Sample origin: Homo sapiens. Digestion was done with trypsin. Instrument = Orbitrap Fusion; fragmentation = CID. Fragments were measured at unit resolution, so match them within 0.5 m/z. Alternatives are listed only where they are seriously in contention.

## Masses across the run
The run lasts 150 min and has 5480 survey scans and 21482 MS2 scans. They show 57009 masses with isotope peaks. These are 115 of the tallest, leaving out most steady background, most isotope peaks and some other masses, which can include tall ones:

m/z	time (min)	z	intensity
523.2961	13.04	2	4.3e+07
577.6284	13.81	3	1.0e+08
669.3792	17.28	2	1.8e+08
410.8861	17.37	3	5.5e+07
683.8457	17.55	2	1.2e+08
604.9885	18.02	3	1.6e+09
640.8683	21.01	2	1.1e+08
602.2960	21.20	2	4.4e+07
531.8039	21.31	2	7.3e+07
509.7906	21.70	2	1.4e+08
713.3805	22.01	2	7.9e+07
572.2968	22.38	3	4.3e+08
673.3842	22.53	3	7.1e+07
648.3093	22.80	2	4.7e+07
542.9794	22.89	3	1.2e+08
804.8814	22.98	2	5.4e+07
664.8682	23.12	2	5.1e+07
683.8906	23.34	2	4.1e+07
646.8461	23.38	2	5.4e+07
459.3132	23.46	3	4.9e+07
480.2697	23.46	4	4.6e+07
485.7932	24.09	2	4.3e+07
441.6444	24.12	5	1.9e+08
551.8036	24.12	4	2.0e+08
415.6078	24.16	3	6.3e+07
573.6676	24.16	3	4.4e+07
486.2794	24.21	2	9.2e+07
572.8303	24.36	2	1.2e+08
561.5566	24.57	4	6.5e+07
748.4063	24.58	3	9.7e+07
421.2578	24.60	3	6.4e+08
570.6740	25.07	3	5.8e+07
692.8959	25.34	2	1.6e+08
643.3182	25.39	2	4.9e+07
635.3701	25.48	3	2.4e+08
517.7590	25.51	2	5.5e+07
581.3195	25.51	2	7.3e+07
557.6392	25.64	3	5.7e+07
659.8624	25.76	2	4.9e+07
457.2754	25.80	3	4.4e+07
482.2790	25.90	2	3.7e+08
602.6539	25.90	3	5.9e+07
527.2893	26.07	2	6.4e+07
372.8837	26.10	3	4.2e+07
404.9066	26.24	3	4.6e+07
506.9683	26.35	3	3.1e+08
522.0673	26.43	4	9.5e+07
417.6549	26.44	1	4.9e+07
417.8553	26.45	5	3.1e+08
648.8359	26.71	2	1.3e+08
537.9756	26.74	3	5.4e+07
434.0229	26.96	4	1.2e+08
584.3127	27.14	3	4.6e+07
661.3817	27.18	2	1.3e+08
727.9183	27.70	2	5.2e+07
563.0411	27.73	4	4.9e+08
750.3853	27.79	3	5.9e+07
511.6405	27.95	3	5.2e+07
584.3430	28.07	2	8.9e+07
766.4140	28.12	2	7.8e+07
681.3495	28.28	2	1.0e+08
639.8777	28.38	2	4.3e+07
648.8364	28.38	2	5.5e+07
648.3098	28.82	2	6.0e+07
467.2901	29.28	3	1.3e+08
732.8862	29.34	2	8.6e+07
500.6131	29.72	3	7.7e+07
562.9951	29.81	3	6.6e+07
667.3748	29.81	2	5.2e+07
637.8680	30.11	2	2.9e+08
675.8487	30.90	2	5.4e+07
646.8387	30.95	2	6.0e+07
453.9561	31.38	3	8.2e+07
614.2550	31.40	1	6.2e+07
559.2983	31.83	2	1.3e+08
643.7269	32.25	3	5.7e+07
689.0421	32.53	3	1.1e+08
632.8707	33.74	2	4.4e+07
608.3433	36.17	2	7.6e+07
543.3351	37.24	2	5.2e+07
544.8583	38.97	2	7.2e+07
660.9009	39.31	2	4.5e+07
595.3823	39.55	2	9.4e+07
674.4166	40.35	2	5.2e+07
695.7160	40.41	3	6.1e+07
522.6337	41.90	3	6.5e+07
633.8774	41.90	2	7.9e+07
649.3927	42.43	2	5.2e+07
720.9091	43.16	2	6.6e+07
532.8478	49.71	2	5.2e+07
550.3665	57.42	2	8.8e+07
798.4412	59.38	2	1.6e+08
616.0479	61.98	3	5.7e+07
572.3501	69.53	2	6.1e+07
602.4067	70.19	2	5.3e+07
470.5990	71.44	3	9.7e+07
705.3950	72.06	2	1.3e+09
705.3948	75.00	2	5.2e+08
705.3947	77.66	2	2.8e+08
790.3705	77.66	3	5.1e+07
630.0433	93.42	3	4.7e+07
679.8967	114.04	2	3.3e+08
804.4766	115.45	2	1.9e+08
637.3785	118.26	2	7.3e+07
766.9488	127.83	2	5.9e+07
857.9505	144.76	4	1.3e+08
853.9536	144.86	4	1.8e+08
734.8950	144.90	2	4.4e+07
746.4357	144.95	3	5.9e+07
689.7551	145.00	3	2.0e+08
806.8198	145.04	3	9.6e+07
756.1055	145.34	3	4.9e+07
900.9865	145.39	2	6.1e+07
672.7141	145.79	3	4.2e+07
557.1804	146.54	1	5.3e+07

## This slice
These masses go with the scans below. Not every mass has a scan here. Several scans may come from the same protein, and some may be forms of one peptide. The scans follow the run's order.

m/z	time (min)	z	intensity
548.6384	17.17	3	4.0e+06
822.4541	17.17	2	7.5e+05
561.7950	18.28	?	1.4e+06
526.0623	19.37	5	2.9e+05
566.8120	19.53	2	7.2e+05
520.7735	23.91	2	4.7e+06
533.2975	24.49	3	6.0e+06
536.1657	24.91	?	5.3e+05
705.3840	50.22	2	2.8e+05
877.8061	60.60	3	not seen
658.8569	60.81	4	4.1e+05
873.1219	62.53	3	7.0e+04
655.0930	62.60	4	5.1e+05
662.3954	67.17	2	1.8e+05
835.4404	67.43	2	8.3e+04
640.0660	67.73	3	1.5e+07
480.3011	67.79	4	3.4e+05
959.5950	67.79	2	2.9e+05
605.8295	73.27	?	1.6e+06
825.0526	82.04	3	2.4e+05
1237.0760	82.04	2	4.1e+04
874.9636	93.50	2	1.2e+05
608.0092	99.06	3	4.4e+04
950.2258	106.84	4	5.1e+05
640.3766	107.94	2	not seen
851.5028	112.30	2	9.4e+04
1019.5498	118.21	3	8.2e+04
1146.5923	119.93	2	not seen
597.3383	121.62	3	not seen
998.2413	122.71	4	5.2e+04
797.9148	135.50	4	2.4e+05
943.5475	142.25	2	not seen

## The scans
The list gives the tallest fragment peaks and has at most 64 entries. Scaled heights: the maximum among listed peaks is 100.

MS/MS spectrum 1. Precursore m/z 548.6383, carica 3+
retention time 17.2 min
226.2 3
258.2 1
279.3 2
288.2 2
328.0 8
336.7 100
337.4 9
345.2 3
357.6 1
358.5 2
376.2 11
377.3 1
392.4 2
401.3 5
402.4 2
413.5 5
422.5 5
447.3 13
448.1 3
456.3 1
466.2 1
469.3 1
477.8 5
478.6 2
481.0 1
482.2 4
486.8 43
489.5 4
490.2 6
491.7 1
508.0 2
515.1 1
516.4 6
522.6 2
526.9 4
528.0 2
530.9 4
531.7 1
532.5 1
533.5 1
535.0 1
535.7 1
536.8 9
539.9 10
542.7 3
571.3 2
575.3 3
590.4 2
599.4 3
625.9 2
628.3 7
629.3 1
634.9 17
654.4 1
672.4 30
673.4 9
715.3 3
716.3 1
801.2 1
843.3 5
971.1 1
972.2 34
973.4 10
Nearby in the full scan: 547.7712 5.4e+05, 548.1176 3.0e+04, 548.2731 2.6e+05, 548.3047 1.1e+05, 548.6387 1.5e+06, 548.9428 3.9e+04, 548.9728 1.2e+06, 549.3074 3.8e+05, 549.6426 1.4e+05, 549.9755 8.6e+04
Suggested sequence: (+229.16)-ATPESQEPQAK(+229.16) (confidence 99%)
Fragment ions:
336.7,y4++
486.8,b7++
672.4,y4
634.9,b10++
447.3,y2
376.2,y1
673.4,y4 isotope
628.3,b4
401.3,y5++
843.3,b6
477.8,b7-H2O++
575.3,y3
715.3,b5
599.4,b9++
716.3,b5 isotope
629.3,b4 isotope
377.3,y1 isotope

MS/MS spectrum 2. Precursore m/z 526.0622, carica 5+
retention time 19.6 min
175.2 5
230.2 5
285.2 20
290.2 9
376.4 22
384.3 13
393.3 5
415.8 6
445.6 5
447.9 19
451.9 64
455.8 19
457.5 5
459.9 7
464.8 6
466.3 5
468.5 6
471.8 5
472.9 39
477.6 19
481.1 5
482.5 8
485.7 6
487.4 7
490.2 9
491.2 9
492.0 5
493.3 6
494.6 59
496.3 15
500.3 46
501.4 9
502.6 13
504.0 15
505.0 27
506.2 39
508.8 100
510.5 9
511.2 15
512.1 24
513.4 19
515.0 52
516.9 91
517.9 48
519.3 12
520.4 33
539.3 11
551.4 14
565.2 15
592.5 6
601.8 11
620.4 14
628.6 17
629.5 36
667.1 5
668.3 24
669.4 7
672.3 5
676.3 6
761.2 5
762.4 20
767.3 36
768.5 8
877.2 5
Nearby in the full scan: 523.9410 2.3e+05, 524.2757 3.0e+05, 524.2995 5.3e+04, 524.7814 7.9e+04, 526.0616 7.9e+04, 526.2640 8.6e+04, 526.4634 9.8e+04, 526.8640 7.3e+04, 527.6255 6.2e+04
Suggested sequence: no confident match

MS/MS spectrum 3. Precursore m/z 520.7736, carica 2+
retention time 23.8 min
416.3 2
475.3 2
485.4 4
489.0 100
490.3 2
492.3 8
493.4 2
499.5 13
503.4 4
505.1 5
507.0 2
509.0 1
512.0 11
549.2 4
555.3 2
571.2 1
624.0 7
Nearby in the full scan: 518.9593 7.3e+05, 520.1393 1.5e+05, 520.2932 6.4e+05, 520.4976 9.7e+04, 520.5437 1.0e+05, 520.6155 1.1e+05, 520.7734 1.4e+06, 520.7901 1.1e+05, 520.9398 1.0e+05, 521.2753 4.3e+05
Suggested sequence: (+229.16)-GM(+15.99)DFIGR (confidence 60%)
Fragment ions:
512.0,prec-H2O++
492.3,y4
549.2,b3
475.3,y4-NH3
416.3,b2-H2O
493.4,y4 isotope

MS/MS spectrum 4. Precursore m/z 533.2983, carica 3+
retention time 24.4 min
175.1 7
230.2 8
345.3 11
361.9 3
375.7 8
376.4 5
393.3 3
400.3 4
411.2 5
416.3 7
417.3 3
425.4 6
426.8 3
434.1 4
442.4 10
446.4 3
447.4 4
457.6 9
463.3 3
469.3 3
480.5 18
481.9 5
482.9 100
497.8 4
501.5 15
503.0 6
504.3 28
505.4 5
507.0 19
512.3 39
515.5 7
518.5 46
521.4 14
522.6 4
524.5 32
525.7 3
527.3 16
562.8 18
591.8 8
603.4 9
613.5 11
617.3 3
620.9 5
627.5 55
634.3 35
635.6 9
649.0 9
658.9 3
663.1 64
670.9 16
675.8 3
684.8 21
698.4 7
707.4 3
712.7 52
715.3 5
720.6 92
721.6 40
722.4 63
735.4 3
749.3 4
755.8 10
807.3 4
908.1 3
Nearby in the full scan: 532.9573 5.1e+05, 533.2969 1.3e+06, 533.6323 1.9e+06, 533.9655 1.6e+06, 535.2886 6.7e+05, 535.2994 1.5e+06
Suggested sequence: (+229.16)-YK(+229.16)VDC(+57.02)EAVR (confidence 99%)
Fragment ions:
482.9,b4++
663.1,b7++
722.4,a2
627.5,b6++
712.7,b8++
634.3,y5
562.8,b5++
527.3,prec-H2O+++
345.3,y3
603.4,y8++
175.1,y1
749.3,y6
393.3,b1

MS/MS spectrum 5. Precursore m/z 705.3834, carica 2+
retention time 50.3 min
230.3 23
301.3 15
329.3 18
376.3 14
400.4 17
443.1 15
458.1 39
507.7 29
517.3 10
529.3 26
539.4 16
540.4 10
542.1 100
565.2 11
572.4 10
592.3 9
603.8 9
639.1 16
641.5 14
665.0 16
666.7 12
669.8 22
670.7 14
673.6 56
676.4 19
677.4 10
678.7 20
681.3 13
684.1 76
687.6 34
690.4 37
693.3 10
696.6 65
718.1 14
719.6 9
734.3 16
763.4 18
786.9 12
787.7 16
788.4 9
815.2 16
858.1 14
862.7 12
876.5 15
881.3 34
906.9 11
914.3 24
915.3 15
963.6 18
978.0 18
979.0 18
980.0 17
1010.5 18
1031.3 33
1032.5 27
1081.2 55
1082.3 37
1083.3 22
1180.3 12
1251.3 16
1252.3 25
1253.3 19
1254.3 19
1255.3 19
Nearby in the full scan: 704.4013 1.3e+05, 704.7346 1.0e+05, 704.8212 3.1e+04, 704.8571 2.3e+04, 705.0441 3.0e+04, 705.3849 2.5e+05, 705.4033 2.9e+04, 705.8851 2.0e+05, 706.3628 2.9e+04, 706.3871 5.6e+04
Suggested sequence: (+229.16)-VAEFSLSGSQR (confidence 99%)
Fragment ions:
696.6,prec-H2O++
1081.2,y10
1082.3,y10 isotope
881.3,y8
529.3,b3
676.4,b4
329.3,b1
1010.5,y9
763.4,b5
963.6,b7
400.4,b2
734.3,y7
876.5,b6
301.3,a1
677.4,b4 isotope

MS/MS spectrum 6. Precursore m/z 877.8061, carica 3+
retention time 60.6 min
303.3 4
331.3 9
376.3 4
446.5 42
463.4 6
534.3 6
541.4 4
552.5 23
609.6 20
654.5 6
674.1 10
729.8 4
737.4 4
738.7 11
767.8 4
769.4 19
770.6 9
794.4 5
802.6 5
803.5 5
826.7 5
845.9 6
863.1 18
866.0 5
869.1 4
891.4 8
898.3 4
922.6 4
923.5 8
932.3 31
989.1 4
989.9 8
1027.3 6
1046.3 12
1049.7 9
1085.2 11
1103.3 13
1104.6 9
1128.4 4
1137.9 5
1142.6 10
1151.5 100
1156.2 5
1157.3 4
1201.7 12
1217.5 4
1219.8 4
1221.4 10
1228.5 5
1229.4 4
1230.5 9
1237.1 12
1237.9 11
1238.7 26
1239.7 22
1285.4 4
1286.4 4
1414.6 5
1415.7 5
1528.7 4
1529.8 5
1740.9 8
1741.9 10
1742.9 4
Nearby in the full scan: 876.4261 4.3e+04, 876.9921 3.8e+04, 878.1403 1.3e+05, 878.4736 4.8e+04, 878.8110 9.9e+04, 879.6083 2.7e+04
Suggested sequence: (+229.16)-TPLLDEEEEENPDK(+229.16)ASK(+229.16) (confidence 99%)
Fragment ions:
1151.5,y16++
446.5,y4++
932.3,y12++
552.5,y6++
609.6,y7++
769.4,b5
1046.3,y14++
738.7,y9++
1085.2,b15++
1142.6,y16-NH3++ or y16-H2O++
674.1,y8++
1741.9,b13 isotope
331.3,b1
1049.7,b14++
989.9,y13++
1740.9,b13
891.4,y4
463.4,y2
534.3,y3
1027.3,b7
654.5,b4
1415.7,b10 isotope
1414.6,b10
1529.8,b11 isotope
541.4,b3
1528.7,b11
376.3,y1
1285.4,b9
898.3,b6
1217.5,y7
1128.4,b16++
1286.4,b9 isotope
767.8,y16+++

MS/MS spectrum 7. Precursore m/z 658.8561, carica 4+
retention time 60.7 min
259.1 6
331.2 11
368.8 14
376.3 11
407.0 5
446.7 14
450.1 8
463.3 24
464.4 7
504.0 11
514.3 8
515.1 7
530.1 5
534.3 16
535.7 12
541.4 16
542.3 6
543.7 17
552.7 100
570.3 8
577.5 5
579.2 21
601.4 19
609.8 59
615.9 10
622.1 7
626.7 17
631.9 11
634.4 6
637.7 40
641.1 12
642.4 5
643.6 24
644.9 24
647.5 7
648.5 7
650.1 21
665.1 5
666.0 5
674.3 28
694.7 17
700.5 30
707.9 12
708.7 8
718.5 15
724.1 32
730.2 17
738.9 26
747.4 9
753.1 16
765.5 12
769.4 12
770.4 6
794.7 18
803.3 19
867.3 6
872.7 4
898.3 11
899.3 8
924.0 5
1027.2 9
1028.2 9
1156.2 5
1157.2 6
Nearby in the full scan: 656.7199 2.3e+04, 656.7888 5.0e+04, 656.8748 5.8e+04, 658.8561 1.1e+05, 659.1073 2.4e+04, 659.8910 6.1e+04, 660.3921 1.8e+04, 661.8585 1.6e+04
Suggested sequence: (+229.16)-TPLLDEEEEENPDK(+229.16)ASK(+229.16) selected as M+1 (confidence 55%); alternatively (+229.16)-TPLLDEEEEEN(+0.98)PDK(+229.16)ASK(+229.16) (confidence 40%)
Either deamidation, or the instrument picked a heavier isotope.
Fragment ions (first sequence):
552.7,y6++
609.8,y7++
674.3,y8++
738.9,y9++
463.3,y2
643.6,b9++
803.3,y10++
541.4,b3
534.3,y3
707.9,b10++
769.4,b5
504.0,y5++
331.2,b1
376.3,y1
464.4,y2 isotope
542.3,b3 isotope
770.4,b5 isotope
634.4,b9-H2O++
867.3,y11++

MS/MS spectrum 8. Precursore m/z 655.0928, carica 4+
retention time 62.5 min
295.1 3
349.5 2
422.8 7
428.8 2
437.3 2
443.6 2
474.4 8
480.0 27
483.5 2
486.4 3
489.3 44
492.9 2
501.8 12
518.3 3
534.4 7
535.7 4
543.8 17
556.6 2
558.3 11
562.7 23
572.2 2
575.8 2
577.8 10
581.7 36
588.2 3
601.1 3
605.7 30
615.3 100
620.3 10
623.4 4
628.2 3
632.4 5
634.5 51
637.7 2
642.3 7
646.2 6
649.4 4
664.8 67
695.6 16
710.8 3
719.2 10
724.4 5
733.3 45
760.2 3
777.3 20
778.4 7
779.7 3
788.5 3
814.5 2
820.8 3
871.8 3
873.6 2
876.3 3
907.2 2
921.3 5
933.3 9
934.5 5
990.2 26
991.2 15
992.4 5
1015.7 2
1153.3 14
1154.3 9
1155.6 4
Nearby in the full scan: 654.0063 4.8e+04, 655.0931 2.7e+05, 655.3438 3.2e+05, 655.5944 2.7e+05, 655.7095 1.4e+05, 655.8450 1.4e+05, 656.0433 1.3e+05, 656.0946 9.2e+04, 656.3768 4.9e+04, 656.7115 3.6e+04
Suggested sequence: (+229.16)-SRDALTQINVHYGGVQNLC(+57.02)SR (confidence 99%)
Fragment ions:
615.3,b9++
664.8,b10++
733.3,b11++
990.2,y9
777.3,y6
695.6,y12++
991.2,y9 isotope
1153.3,y10
558.3,b8++
1154.3,y10 isotope
933.3,y8
778.4,y6 isotope
876.3,y7
588.2,b3

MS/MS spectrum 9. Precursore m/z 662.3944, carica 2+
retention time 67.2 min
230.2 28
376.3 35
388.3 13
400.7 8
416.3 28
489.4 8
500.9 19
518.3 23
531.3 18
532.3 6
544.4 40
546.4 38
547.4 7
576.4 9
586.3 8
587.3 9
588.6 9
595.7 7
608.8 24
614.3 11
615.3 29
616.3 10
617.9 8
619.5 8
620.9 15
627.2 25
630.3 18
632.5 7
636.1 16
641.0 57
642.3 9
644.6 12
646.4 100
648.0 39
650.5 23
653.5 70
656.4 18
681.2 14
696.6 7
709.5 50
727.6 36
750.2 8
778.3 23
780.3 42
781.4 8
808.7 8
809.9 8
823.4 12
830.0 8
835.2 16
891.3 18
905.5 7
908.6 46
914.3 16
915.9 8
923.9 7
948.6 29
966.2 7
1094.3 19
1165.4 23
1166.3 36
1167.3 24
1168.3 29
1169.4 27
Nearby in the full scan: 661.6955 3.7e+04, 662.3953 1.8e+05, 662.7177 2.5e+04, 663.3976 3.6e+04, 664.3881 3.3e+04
Suggested sequence: (+229.16)-WQAYGLK(+229.16) (confidence 99%)
Fragment ions:
653.5,prec-H2O++
709.5,y4
908.6,y6
780.3,y5
544.4,b2
546.4,y3
376.3,y1
615.3,b3
948.6,b6
416.3,b1
388.3,a1
616.3,b3 isotope
587.3,a3
489.4,y2
781.4,y5 isotope
547.4,y3 isotope

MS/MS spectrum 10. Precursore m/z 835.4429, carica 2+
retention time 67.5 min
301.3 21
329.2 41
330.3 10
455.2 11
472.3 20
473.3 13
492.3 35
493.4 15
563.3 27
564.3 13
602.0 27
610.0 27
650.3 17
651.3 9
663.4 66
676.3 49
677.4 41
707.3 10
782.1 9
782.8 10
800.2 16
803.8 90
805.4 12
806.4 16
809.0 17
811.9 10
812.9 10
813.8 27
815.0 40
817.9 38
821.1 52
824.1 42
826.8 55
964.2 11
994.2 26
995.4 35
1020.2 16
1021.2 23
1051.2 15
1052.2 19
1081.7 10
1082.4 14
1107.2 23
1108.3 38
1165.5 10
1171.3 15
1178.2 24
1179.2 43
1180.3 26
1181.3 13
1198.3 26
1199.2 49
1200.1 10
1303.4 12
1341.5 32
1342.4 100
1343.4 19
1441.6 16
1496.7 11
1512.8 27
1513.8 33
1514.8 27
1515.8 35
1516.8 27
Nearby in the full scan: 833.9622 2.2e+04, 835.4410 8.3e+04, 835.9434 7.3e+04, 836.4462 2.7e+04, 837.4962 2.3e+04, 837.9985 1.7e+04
Suggested sequence: (+229.16)-VYASGGTEGFPLSR (confidence 99%)
Fragment ions:
826.8,prec-H2O++
676.3,y6
329.2,b1
492.3,b2
1341.5,y13
563.3,b3
301.3,a1
472.3,y4
650.3,b4
493.4,b2 isotope
564.3,b3 isotope
805.4,y7
455.2,y4-NH3
707.3,b5
651.3,b4 isotope

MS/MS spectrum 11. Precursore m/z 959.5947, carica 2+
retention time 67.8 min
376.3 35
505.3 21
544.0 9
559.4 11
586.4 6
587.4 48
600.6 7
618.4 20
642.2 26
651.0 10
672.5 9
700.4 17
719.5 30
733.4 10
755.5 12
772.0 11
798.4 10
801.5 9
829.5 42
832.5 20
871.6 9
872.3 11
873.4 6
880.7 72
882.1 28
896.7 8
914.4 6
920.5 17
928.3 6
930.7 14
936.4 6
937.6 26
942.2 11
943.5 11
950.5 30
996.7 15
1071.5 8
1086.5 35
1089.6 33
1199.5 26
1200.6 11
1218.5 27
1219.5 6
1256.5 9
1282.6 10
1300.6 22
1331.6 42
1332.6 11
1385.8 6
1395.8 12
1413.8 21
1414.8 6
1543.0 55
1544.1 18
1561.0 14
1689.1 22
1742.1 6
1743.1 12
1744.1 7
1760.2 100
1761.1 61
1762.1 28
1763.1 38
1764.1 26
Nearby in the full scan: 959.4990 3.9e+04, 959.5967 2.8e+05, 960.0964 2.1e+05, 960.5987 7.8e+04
Suggested sequence: (+229.16)-K(+229.16)IEEQLTLEK(+229.16) (confidence 99%)
Fragment ions:
1543.0,b9
587.4,b1
829.5,b3
1331.6,y9
1086.5,b5
376.3,y1
1089.6,y7
950.5,prec-H2O++
719.5,y4
1218.5,y8
1199.5,b6
1300.6,b7
505.3,y2
1413.8,b8
832.5,y5
618.4,y3
1544.1,b9 isotope
700.4,b2
930.7,a4
1395.8,b8-H2O
772.0,b9++
943.5,y6-NH3
1332.6,y9 isotope
1200.6,b6 isotope
559.4,a1
1282.6,b7-H2O
651.0,b7++
544.0,b5++
801.5,a3
672.5,a2
1071.5,y7-H2O
1385.8,a8
1219.5,y8 isotope
1414.8,b8 isotope

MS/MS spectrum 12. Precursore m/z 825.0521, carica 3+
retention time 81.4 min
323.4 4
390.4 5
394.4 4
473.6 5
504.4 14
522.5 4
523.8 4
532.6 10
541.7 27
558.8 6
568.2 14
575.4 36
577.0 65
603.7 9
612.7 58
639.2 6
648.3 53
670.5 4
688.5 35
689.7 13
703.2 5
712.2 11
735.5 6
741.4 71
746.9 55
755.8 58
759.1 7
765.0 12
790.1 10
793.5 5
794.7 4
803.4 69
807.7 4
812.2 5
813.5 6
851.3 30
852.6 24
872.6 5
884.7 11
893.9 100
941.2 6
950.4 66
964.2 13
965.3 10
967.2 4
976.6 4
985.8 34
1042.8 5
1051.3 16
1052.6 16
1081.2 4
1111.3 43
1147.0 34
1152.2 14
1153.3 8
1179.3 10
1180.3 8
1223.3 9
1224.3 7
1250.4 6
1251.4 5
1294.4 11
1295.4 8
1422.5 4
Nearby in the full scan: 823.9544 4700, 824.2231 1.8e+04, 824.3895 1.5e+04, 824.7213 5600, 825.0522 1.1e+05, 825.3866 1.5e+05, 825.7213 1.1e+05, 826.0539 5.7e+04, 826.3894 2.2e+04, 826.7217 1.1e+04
Suggested sequence: (+229.16)-YEGSGEDGGAAAQSLYIANHAY (confidence 99%)
Fragment ions:
893.9,b16++
950.4,b17++
755.8,b14++
612.7,b11++
1111.3,b20++
575.4,y5
688.5,y6
1147.0,b21++
985.8,b18++
851.3,y7
1051.3,y9
504.4,y4 or b2-H2O
964.2,y8
884.7,b16-H2O++
1294.4,b12
712.2,b13++
965.3,y8 isotope
1295.4,b12 isotope
941.2,b17-H2O++
1042.8,b19++
1422.5,b13
522.5,b2

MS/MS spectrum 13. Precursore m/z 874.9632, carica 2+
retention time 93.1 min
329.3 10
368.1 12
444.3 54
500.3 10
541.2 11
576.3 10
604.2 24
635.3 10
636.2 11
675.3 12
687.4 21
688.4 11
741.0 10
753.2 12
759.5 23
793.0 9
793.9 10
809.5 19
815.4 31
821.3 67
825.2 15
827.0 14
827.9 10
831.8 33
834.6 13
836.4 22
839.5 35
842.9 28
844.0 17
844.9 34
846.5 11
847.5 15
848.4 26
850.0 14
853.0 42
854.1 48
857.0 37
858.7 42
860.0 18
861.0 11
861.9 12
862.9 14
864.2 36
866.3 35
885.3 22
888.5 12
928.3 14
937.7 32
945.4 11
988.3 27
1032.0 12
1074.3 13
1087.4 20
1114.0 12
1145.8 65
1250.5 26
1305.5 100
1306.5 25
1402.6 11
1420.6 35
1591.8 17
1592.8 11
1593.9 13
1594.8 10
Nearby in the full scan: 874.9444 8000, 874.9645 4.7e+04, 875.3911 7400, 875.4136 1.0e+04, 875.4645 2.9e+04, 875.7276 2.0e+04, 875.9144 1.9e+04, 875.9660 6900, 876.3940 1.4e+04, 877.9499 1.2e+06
Suggested sequence: (+229.16)-VDC(+57.02)PYPLSQITAR (confidence 99%)
Fragment ions:
1305.5,y11
1145.8,y10
444.3,b2
864.2,b5
866.3,prec-H2O++
1420.6,y12
1306.5,y11 isotope
604.2,b3
836.4,a5
885.3,y8
675.3,y6
846.5,b5-H2O
1402.6,b10
576.3,a3

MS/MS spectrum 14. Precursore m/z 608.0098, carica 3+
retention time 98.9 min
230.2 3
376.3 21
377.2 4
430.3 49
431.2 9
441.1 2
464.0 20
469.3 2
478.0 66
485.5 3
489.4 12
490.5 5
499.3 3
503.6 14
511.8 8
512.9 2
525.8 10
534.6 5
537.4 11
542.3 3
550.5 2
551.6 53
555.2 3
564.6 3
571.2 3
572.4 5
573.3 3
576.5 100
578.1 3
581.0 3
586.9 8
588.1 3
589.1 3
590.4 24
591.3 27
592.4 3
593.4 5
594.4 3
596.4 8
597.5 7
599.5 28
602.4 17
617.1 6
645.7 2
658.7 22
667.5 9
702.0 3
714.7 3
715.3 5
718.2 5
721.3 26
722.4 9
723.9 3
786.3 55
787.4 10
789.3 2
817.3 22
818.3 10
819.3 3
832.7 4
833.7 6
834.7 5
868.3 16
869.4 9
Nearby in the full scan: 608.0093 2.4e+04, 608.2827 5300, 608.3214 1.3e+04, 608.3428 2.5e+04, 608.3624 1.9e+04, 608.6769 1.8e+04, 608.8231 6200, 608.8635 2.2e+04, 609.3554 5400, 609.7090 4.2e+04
Suggested sequence: (+229.16)-IQSC(+57.02)VHFMTLK(+229.16) (confidence 99%)
Fragment ions:
478.0,b6++
551.6,b7++
721.3,y4
590.4,y3
817.3,b5
376.3,y1
868.3,y5
503.6,y6++
489.4,y2
818.3,b5 isotope
722.4,y4 isotope
667.5,b9++ or y9-H2O++
869.4,y5 isotope
572.4,y3-H2O
718.2,b4
377.2,y1 isotope
723.9,b10++

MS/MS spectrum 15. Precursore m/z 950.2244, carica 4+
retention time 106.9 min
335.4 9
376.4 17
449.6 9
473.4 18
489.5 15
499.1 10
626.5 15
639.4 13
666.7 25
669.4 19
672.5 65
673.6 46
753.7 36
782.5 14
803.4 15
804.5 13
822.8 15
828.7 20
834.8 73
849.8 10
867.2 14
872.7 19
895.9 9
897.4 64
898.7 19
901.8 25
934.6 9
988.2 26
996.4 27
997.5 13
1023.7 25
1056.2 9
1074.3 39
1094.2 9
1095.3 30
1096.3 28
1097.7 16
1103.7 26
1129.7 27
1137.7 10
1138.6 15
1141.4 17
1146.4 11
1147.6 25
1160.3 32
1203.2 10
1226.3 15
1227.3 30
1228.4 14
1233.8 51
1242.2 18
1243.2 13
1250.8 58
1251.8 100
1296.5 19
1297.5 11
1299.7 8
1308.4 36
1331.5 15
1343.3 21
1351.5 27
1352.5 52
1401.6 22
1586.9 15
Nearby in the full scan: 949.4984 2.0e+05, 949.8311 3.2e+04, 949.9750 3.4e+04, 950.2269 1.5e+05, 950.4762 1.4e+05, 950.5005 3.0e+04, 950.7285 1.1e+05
Suggested sequence: (+229.16)-ENPVLDVVSNPEQTAGEERGDGN(+0.98)SGFNEHLK(+229.16) (confidence 45%); alternatively (+229.16)-ENPVLDVVSNPEQTAGEERGDGNSGFNEHLK(+229.16) selected as M+1 (confidence 35%); alternatively (+229.16)-ENPVLDVVSNPEQTAGEERGDGNSGFN(+0.98)EHLK(+229.16) (confidence 10%); alternatively (+229.16)-ENPVLDVVSNPEQ(+0.98)TAGEERGDGNSGFNEHLK(+229.16) (confidence 5%)
Fragment ions (first sequence):
1251.8,y21++
834.8,y21+++
897.4,b6
1352.5,y23++
1233.8,b21++
1074.3,y18++
1308.4,y22++
1160.3,y8
1095.3,b8
996.4,b7
988.2,y16++
901.8,y23+++
1147.6,b19++
1023.7,y17++
666.7,y10++
1401.6,y24++
872.7,y22+++
1296.5,b10
1586.9,b28++
1138.6,y19++ or b19-H2O++
997.5,b7 isotope
1297.5,b10 isotope
1203.2,y20++

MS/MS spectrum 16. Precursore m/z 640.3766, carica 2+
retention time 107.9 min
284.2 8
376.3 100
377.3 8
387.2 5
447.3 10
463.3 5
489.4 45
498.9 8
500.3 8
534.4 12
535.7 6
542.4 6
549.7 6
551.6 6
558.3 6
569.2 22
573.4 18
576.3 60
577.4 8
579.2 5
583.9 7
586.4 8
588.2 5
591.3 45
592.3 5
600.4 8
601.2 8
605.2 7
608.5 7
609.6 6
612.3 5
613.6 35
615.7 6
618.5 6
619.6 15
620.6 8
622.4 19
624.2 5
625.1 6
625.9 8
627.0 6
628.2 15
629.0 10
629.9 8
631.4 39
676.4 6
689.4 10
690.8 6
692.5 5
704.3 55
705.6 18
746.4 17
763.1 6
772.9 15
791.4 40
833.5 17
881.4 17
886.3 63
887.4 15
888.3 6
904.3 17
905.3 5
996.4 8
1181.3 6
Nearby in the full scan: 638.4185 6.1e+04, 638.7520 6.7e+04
Suggested sequence: (+42.01)-AAVYSGISLK(+229.16) (confidence 99%)
Fragment ions:
376.3,y1
576.3,y3
704.3,b7
591.3,b6
489.4,y2
791.4,b8
631.4,prec-H2O++
573.4,b6-H2O
904.3,b9
833.5,y6
746.4,y5
534.4,b5
447.3,b4
689.4,y4
377.3,y1 isotope
996.4,y7
577.4,y3 isotope
498.9,y7++
284.2,b3
583.9,y9++
558.3,y3-H2O
676.4,a7
905.3,b9 isotope
592.3,b6 isotope

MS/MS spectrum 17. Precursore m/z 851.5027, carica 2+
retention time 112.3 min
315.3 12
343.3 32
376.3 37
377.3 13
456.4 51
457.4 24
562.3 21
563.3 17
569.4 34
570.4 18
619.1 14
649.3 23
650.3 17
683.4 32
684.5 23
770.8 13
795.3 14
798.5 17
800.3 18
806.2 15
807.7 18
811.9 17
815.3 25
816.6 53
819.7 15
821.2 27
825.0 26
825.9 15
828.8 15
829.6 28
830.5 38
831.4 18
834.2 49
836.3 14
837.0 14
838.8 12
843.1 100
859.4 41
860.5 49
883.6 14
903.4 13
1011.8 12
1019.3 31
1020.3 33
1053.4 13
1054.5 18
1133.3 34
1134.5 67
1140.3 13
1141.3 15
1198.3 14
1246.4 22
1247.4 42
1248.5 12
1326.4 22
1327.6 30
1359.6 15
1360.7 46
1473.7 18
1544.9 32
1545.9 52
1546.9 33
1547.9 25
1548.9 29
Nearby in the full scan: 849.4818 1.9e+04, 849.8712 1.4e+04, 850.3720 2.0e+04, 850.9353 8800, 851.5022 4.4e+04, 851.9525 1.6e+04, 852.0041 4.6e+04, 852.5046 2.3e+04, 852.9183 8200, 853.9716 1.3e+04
Suggested sequence: (+229.16)-LLLNC(+57.02)PLSGEK(+229.16) (confidence 99%)
Fragment ions:
456.4,b2
859.4,y6
376.3,y1
1133.3,y8
569.4,b3
343.3,b1
683.4,b4
1019.3,y7
649.3,y4
1246.4,y9
562.3,y3
1359.6,y10
377.3,y1 isotope
315.3,a1

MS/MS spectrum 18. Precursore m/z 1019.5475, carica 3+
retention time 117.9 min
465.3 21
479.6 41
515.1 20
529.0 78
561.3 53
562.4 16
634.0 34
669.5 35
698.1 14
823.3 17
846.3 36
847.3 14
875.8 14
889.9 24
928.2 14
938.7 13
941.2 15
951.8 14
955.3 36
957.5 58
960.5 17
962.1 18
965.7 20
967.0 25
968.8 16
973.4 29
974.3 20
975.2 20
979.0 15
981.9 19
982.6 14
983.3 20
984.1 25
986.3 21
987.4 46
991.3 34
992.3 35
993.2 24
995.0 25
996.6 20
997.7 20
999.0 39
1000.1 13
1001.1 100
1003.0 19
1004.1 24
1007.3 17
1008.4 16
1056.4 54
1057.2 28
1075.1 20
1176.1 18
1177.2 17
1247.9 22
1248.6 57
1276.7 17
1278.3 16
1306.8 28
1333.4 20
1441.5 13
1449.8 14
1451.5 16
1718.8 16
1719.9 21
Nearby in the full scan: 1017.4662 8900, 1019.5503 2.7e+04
Suggested sequence: none found

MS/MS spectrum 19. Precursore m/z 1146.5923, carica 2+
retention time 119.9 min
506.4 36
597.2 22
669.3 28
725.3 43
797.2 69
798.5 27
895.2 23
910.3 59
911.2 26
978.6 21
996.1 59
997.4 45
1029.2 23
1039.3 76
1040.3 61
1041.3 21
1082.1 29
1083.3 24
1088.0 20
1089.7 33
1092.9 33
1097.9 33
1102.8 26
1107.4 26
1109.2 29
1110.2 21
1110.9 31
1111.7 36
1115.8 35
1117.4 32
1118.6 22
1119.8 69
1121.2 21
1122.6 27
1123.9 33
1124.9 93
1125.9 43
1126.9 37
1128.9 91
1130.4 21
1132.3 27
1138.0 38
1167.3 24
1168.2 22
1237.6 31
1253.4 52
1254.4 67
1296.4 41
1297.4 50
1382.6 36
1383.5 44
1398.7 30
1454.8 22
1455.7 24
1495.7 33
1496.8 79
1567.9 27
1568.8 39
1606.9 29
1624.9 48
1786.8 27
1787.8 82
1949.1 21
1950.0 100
Suggested sequence: (+229.16)-LYYQLEQETGIQTGYTR (confidence 99%)
Fragment ions:
1950.0,y16
1039.3,b6
797.2,b4
1040.3,b6 isotope
996.1,y9
910.3,b5
1253.4,y11
725.3,y6
1296.4,b8
1382.6,y12
506.4,b2
1495.7,y13
669.3,b3
1567.9,b11
1786.8,y15
911.2,b5 isotope
1107.4,y10-H2O
1167.3,b7
1455.7,b10 isotope
895.2,y8
597.2,y5
1168.2,b7 isotope
1454.8,b10

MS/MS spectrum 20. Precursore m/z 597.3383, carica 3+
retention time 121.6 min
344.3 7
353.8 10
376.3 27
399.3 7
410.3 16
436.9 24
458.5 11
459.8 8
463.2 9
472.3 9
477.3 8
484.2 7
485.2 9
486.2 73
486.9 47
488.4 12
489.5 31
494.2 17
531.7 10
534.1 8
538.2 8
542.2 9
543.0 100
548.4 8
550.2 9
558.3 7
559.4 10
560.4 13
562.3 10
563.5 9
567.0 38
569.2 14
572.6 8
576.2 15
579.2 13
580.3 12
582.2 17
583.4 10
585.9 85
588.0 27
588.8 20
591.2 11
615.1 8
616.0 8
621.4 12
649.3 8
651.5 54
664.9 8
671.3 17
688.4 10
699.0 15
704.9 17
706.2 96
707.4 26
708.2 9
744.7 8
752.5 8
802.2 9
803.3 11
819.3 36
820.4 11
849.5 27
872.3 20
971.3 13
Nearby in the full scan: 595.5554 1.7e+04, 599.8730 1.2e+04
Suggested sequence: (+229.16)-GVTIASGGVLPNIHPE (confidence 85%)
Fragment ions:
543.0,b10++
706.2,y6
486.2,b9++
819.3,y7
707.4,y6 isotope
872.3,b8
671.3,b5
704.9,b13++
582.2,b11-H2O++ or b4-H2O
560.4,y11++
488.4,y9++
820.4,y7 isotope
752.5,y15++
459.8,y8++

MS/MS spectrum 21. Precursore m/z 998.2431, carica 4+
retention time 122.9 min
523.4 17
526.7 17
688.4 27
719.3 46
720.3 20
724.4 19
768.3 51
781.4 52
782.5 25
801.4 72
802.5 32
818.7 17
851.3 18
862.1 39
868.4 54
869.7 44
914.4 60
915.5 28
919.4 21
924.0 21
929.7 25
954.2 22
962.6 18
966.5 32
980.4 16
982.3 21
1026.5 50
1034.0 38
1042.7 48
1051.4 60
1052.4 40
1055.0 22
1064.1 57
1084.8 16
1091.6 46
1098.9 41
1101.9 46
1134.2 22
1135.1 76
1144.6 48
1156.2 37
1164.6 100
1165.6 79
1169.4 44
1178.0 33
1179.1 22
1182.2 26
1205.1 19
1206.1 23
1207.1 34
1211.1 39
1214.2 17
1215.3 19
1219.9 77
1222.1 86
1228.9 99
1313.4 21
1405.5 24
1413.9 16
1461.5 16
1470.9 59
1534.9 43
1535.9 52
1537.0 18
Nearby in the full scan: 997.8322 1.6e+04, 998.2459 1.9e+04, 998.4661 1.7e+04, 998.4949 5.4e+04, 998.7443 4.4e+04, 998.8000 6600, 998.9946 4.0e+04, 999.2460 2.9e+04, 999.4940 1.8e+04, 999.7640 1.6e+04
Suggested sequence: (+229.16)-TVSSDGC(+57.02)STPSREEGGC(+57.02)SLASTPATTLHLLQLSGQR (confidence 90%)
Fragment ions:
1164.6,y10
1228.9,b22++
1165.6,y10 isotope
801.4,y7
1051.4,y9
914.4,y8
1064.1,b29+++
1042.7,b18++
719.3,b5
1534.9,y14
1098.9,b19++
1052.4,y9 isotope
862.1,b14++ or y16++
1211.1,b33+++
1178.0,b21++
802.5,y7 isotope
915.5,y8 isotope
688.4,y6
954.2,y18++
919.4,b16++ or b7-NH3
924.0,y26+++
720.3,b5 isotope
818.7,y15++
1413.9,b26++

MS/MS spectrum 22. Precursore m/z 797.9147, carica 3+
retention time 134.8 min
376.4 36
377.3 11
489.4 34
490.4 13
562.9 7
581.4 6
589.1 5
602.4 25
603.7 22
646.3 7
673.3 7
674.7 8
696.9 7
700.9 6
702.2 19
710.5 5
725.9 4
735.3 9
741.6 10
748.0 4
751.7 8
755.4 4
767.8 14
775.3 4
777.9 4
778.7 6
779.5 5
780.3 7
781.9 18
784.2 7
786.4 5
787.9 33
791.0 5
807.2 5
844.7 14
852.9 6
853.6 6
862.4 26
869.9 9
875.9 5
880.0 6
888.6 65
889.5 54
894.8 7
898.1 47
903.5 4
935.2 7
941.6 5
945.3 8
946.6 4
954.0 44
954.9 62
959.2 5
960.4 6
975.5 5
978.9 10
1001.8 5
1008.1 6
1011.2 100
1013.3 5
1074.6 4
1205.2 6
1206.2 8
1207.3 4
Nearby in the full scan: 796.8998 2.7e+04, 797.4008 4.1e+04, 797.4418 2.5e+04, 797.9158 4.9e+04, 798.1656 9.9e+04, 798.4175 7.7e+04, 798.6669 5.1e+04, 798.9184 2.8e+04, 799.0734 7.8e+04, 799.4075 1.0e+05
Suggested sequence: none found

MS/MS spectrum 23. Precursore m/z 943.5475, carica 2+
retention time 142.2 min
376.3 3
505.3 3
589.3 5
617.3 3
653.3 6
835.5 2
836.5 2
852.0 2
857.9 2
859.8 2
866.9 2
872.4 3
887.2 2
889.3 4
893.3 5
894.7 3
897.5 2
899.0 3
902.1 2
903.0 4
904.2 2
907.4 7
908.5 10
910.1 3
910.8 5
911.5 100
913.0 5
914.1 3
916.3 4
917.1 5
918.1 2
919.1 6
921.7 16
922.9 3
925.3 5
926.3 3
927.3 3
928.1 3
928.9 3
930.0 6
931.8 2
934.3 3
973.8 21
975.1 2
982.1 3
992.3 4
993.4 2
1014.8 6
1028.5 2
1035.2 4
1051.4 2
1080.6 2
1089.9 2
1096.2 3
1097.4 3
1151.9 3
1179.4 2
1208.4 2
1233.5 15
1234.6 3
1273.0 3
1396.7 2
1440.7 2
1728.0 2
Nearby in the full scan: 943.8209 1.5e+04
Suggested sequence: (+229.16)-M(+15.99)LYPGSVYLLQK(+229.16) (confidence 90%)
Fragment ions:
1233.5,y9
653.3,b3
893.3,y5
1234.6,y9 isotope
376.3,y1
1396.7,y10

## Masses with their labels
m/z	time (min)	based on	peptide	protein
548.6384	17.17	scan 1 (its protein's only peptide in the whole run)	(+229.16)-ATPESQEPQAK(+229.16)	MARCKSL1 (rests on one peptide)
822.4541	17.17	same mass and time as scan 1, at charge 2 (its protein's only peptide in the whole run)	(+229.16)-ATPESQEPQAK(+229.16)	MARCKSL1 (rests on one peptide)
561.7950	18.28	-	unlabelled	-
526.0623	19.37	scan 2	unlabelled	-
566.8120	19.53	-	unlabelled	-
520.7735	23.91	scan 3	(+229.16)-GM(+15.99)DFIGR (uncertain)	PDPR, if the peptide is right
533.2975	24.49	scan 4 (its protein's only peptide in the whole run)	(+229.16)-YK(+229.16)VDC(+57.02)EAVR	SIRT1 (rests on one peptide)
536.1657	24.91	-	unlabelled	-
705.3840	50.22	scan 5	(+229.16)-VAEFSLSGSQR	URB2
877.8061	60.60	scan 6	(+229.16)-TPLLDEEEEENPDK(+229.16)ASK(+229.16)	ATP2B4
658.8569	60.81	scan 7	(+229.16)-TPLLDEEEEENPDK(+229.16)ASK(+229.16) selected as M+1 (uncertain)	ATP2B4
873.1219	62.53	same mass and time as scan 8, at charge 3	(+229.16)-SRDALTQINVHYGGVQNLC(+57.02)SR	ATP2B4
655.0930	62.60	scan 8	(+229.16)-SRDALTQINVHYGGVQNLC(+57.02)SR	ATP2B4
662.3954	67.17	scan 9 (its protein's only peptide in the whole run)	(+229.16)-WQAYGLK(+229.16)	ALKBH1 (rests on one peptide)
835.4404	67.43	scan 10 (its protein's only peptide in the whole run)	(+229.16)-VYASGGTEGFPLSR	RUSC1 (rests on one peptide)
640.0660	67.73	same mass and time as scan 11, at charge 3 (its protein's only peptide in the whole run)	(+229.16)-K(+229.16)IEEQLTLEK(+229.16)	SERPINB1 (rests on one peptide)
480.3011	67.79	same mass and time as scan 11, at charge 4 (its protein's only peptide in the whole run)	(+229.16)-K(+229.16)IEEQLTLEK(+229.16)	SERPINB1 (rests on one peptide)
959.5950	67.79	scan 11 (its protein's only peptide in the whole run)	(+229.16)-K(+229.16)IEEQLTLEK(+229.16)	SERPINB1 (rests on one peptide)
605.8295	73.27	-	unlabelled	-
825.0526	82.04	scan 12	(+229.16)-YEGSGEDGGAAAQSLYIANHAY	ALDOC
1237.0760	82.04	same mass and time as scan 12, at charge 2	(+229.16)-YEGSGEDGGAAAQSLYIANHAY	ALDOC
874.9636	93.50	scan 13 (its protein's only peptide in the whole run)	(+229.16)-VDC(+57.02)PYPLSQITAR	TECPR2 (rests on one peptide)
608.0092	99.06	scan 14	(+229.16)-IQSC(+57.02)VHFMTLK(+229.16)	THOC5
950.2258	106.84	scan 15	(+229.16)-ENPVLDVVSNPEQTAGEERGDGN(+0.98)SGFNEHLK(+229.16) (modification uncertain)	TP53BP1
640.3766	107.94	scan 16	(+42.01)-AAVYSGISLK(+229.16)	URB2
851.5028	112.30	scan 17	(+229.16)-LLLNC(+57.02)PLSGEK(+229.16)	URB2
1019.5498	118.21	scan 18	unlabelled	-
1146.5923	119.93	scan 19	(+229.16)-LYYQLEQETGIQTGYTR	PDPR
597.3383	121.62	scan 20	(+229.16)-GVTIASGGVLPNIHPE	MACROH2A1
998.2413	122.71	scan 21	(+229.16)-TVSSDGC(+57.02)STPSREEGGC(+57.02)SLASTPATTLHLLQLSGQR	TP53BP1
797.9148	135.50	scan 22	unlabelled	-
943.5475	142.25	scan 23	(+229.16)-M(+15.99)LYPGSVYLLQK(+229.16)	ABHD16A

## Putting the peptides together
- Scans 5, 16 and 17: 3 peptides of Unhealthy ribosome biogenesis protein 2 homolog (URB2, Q14146). These scans cover residues 2-11, 107-117 and 1276-1286 of its 1524 residues.
- Scans 6, 7 and 8: 2 peptides of Plasma membrane calcium-transporting ATPase 4 (ATP2B4, P23634). These scans cover residues 37-57 and 1181-1197 of its 1241 residues.
- Scans 15 and 21: 2 peptides of TP53-binding protein 1 (TP53BP1, Q12888). These scans cover residues 55-85 and 313-348 of its 1972 residues.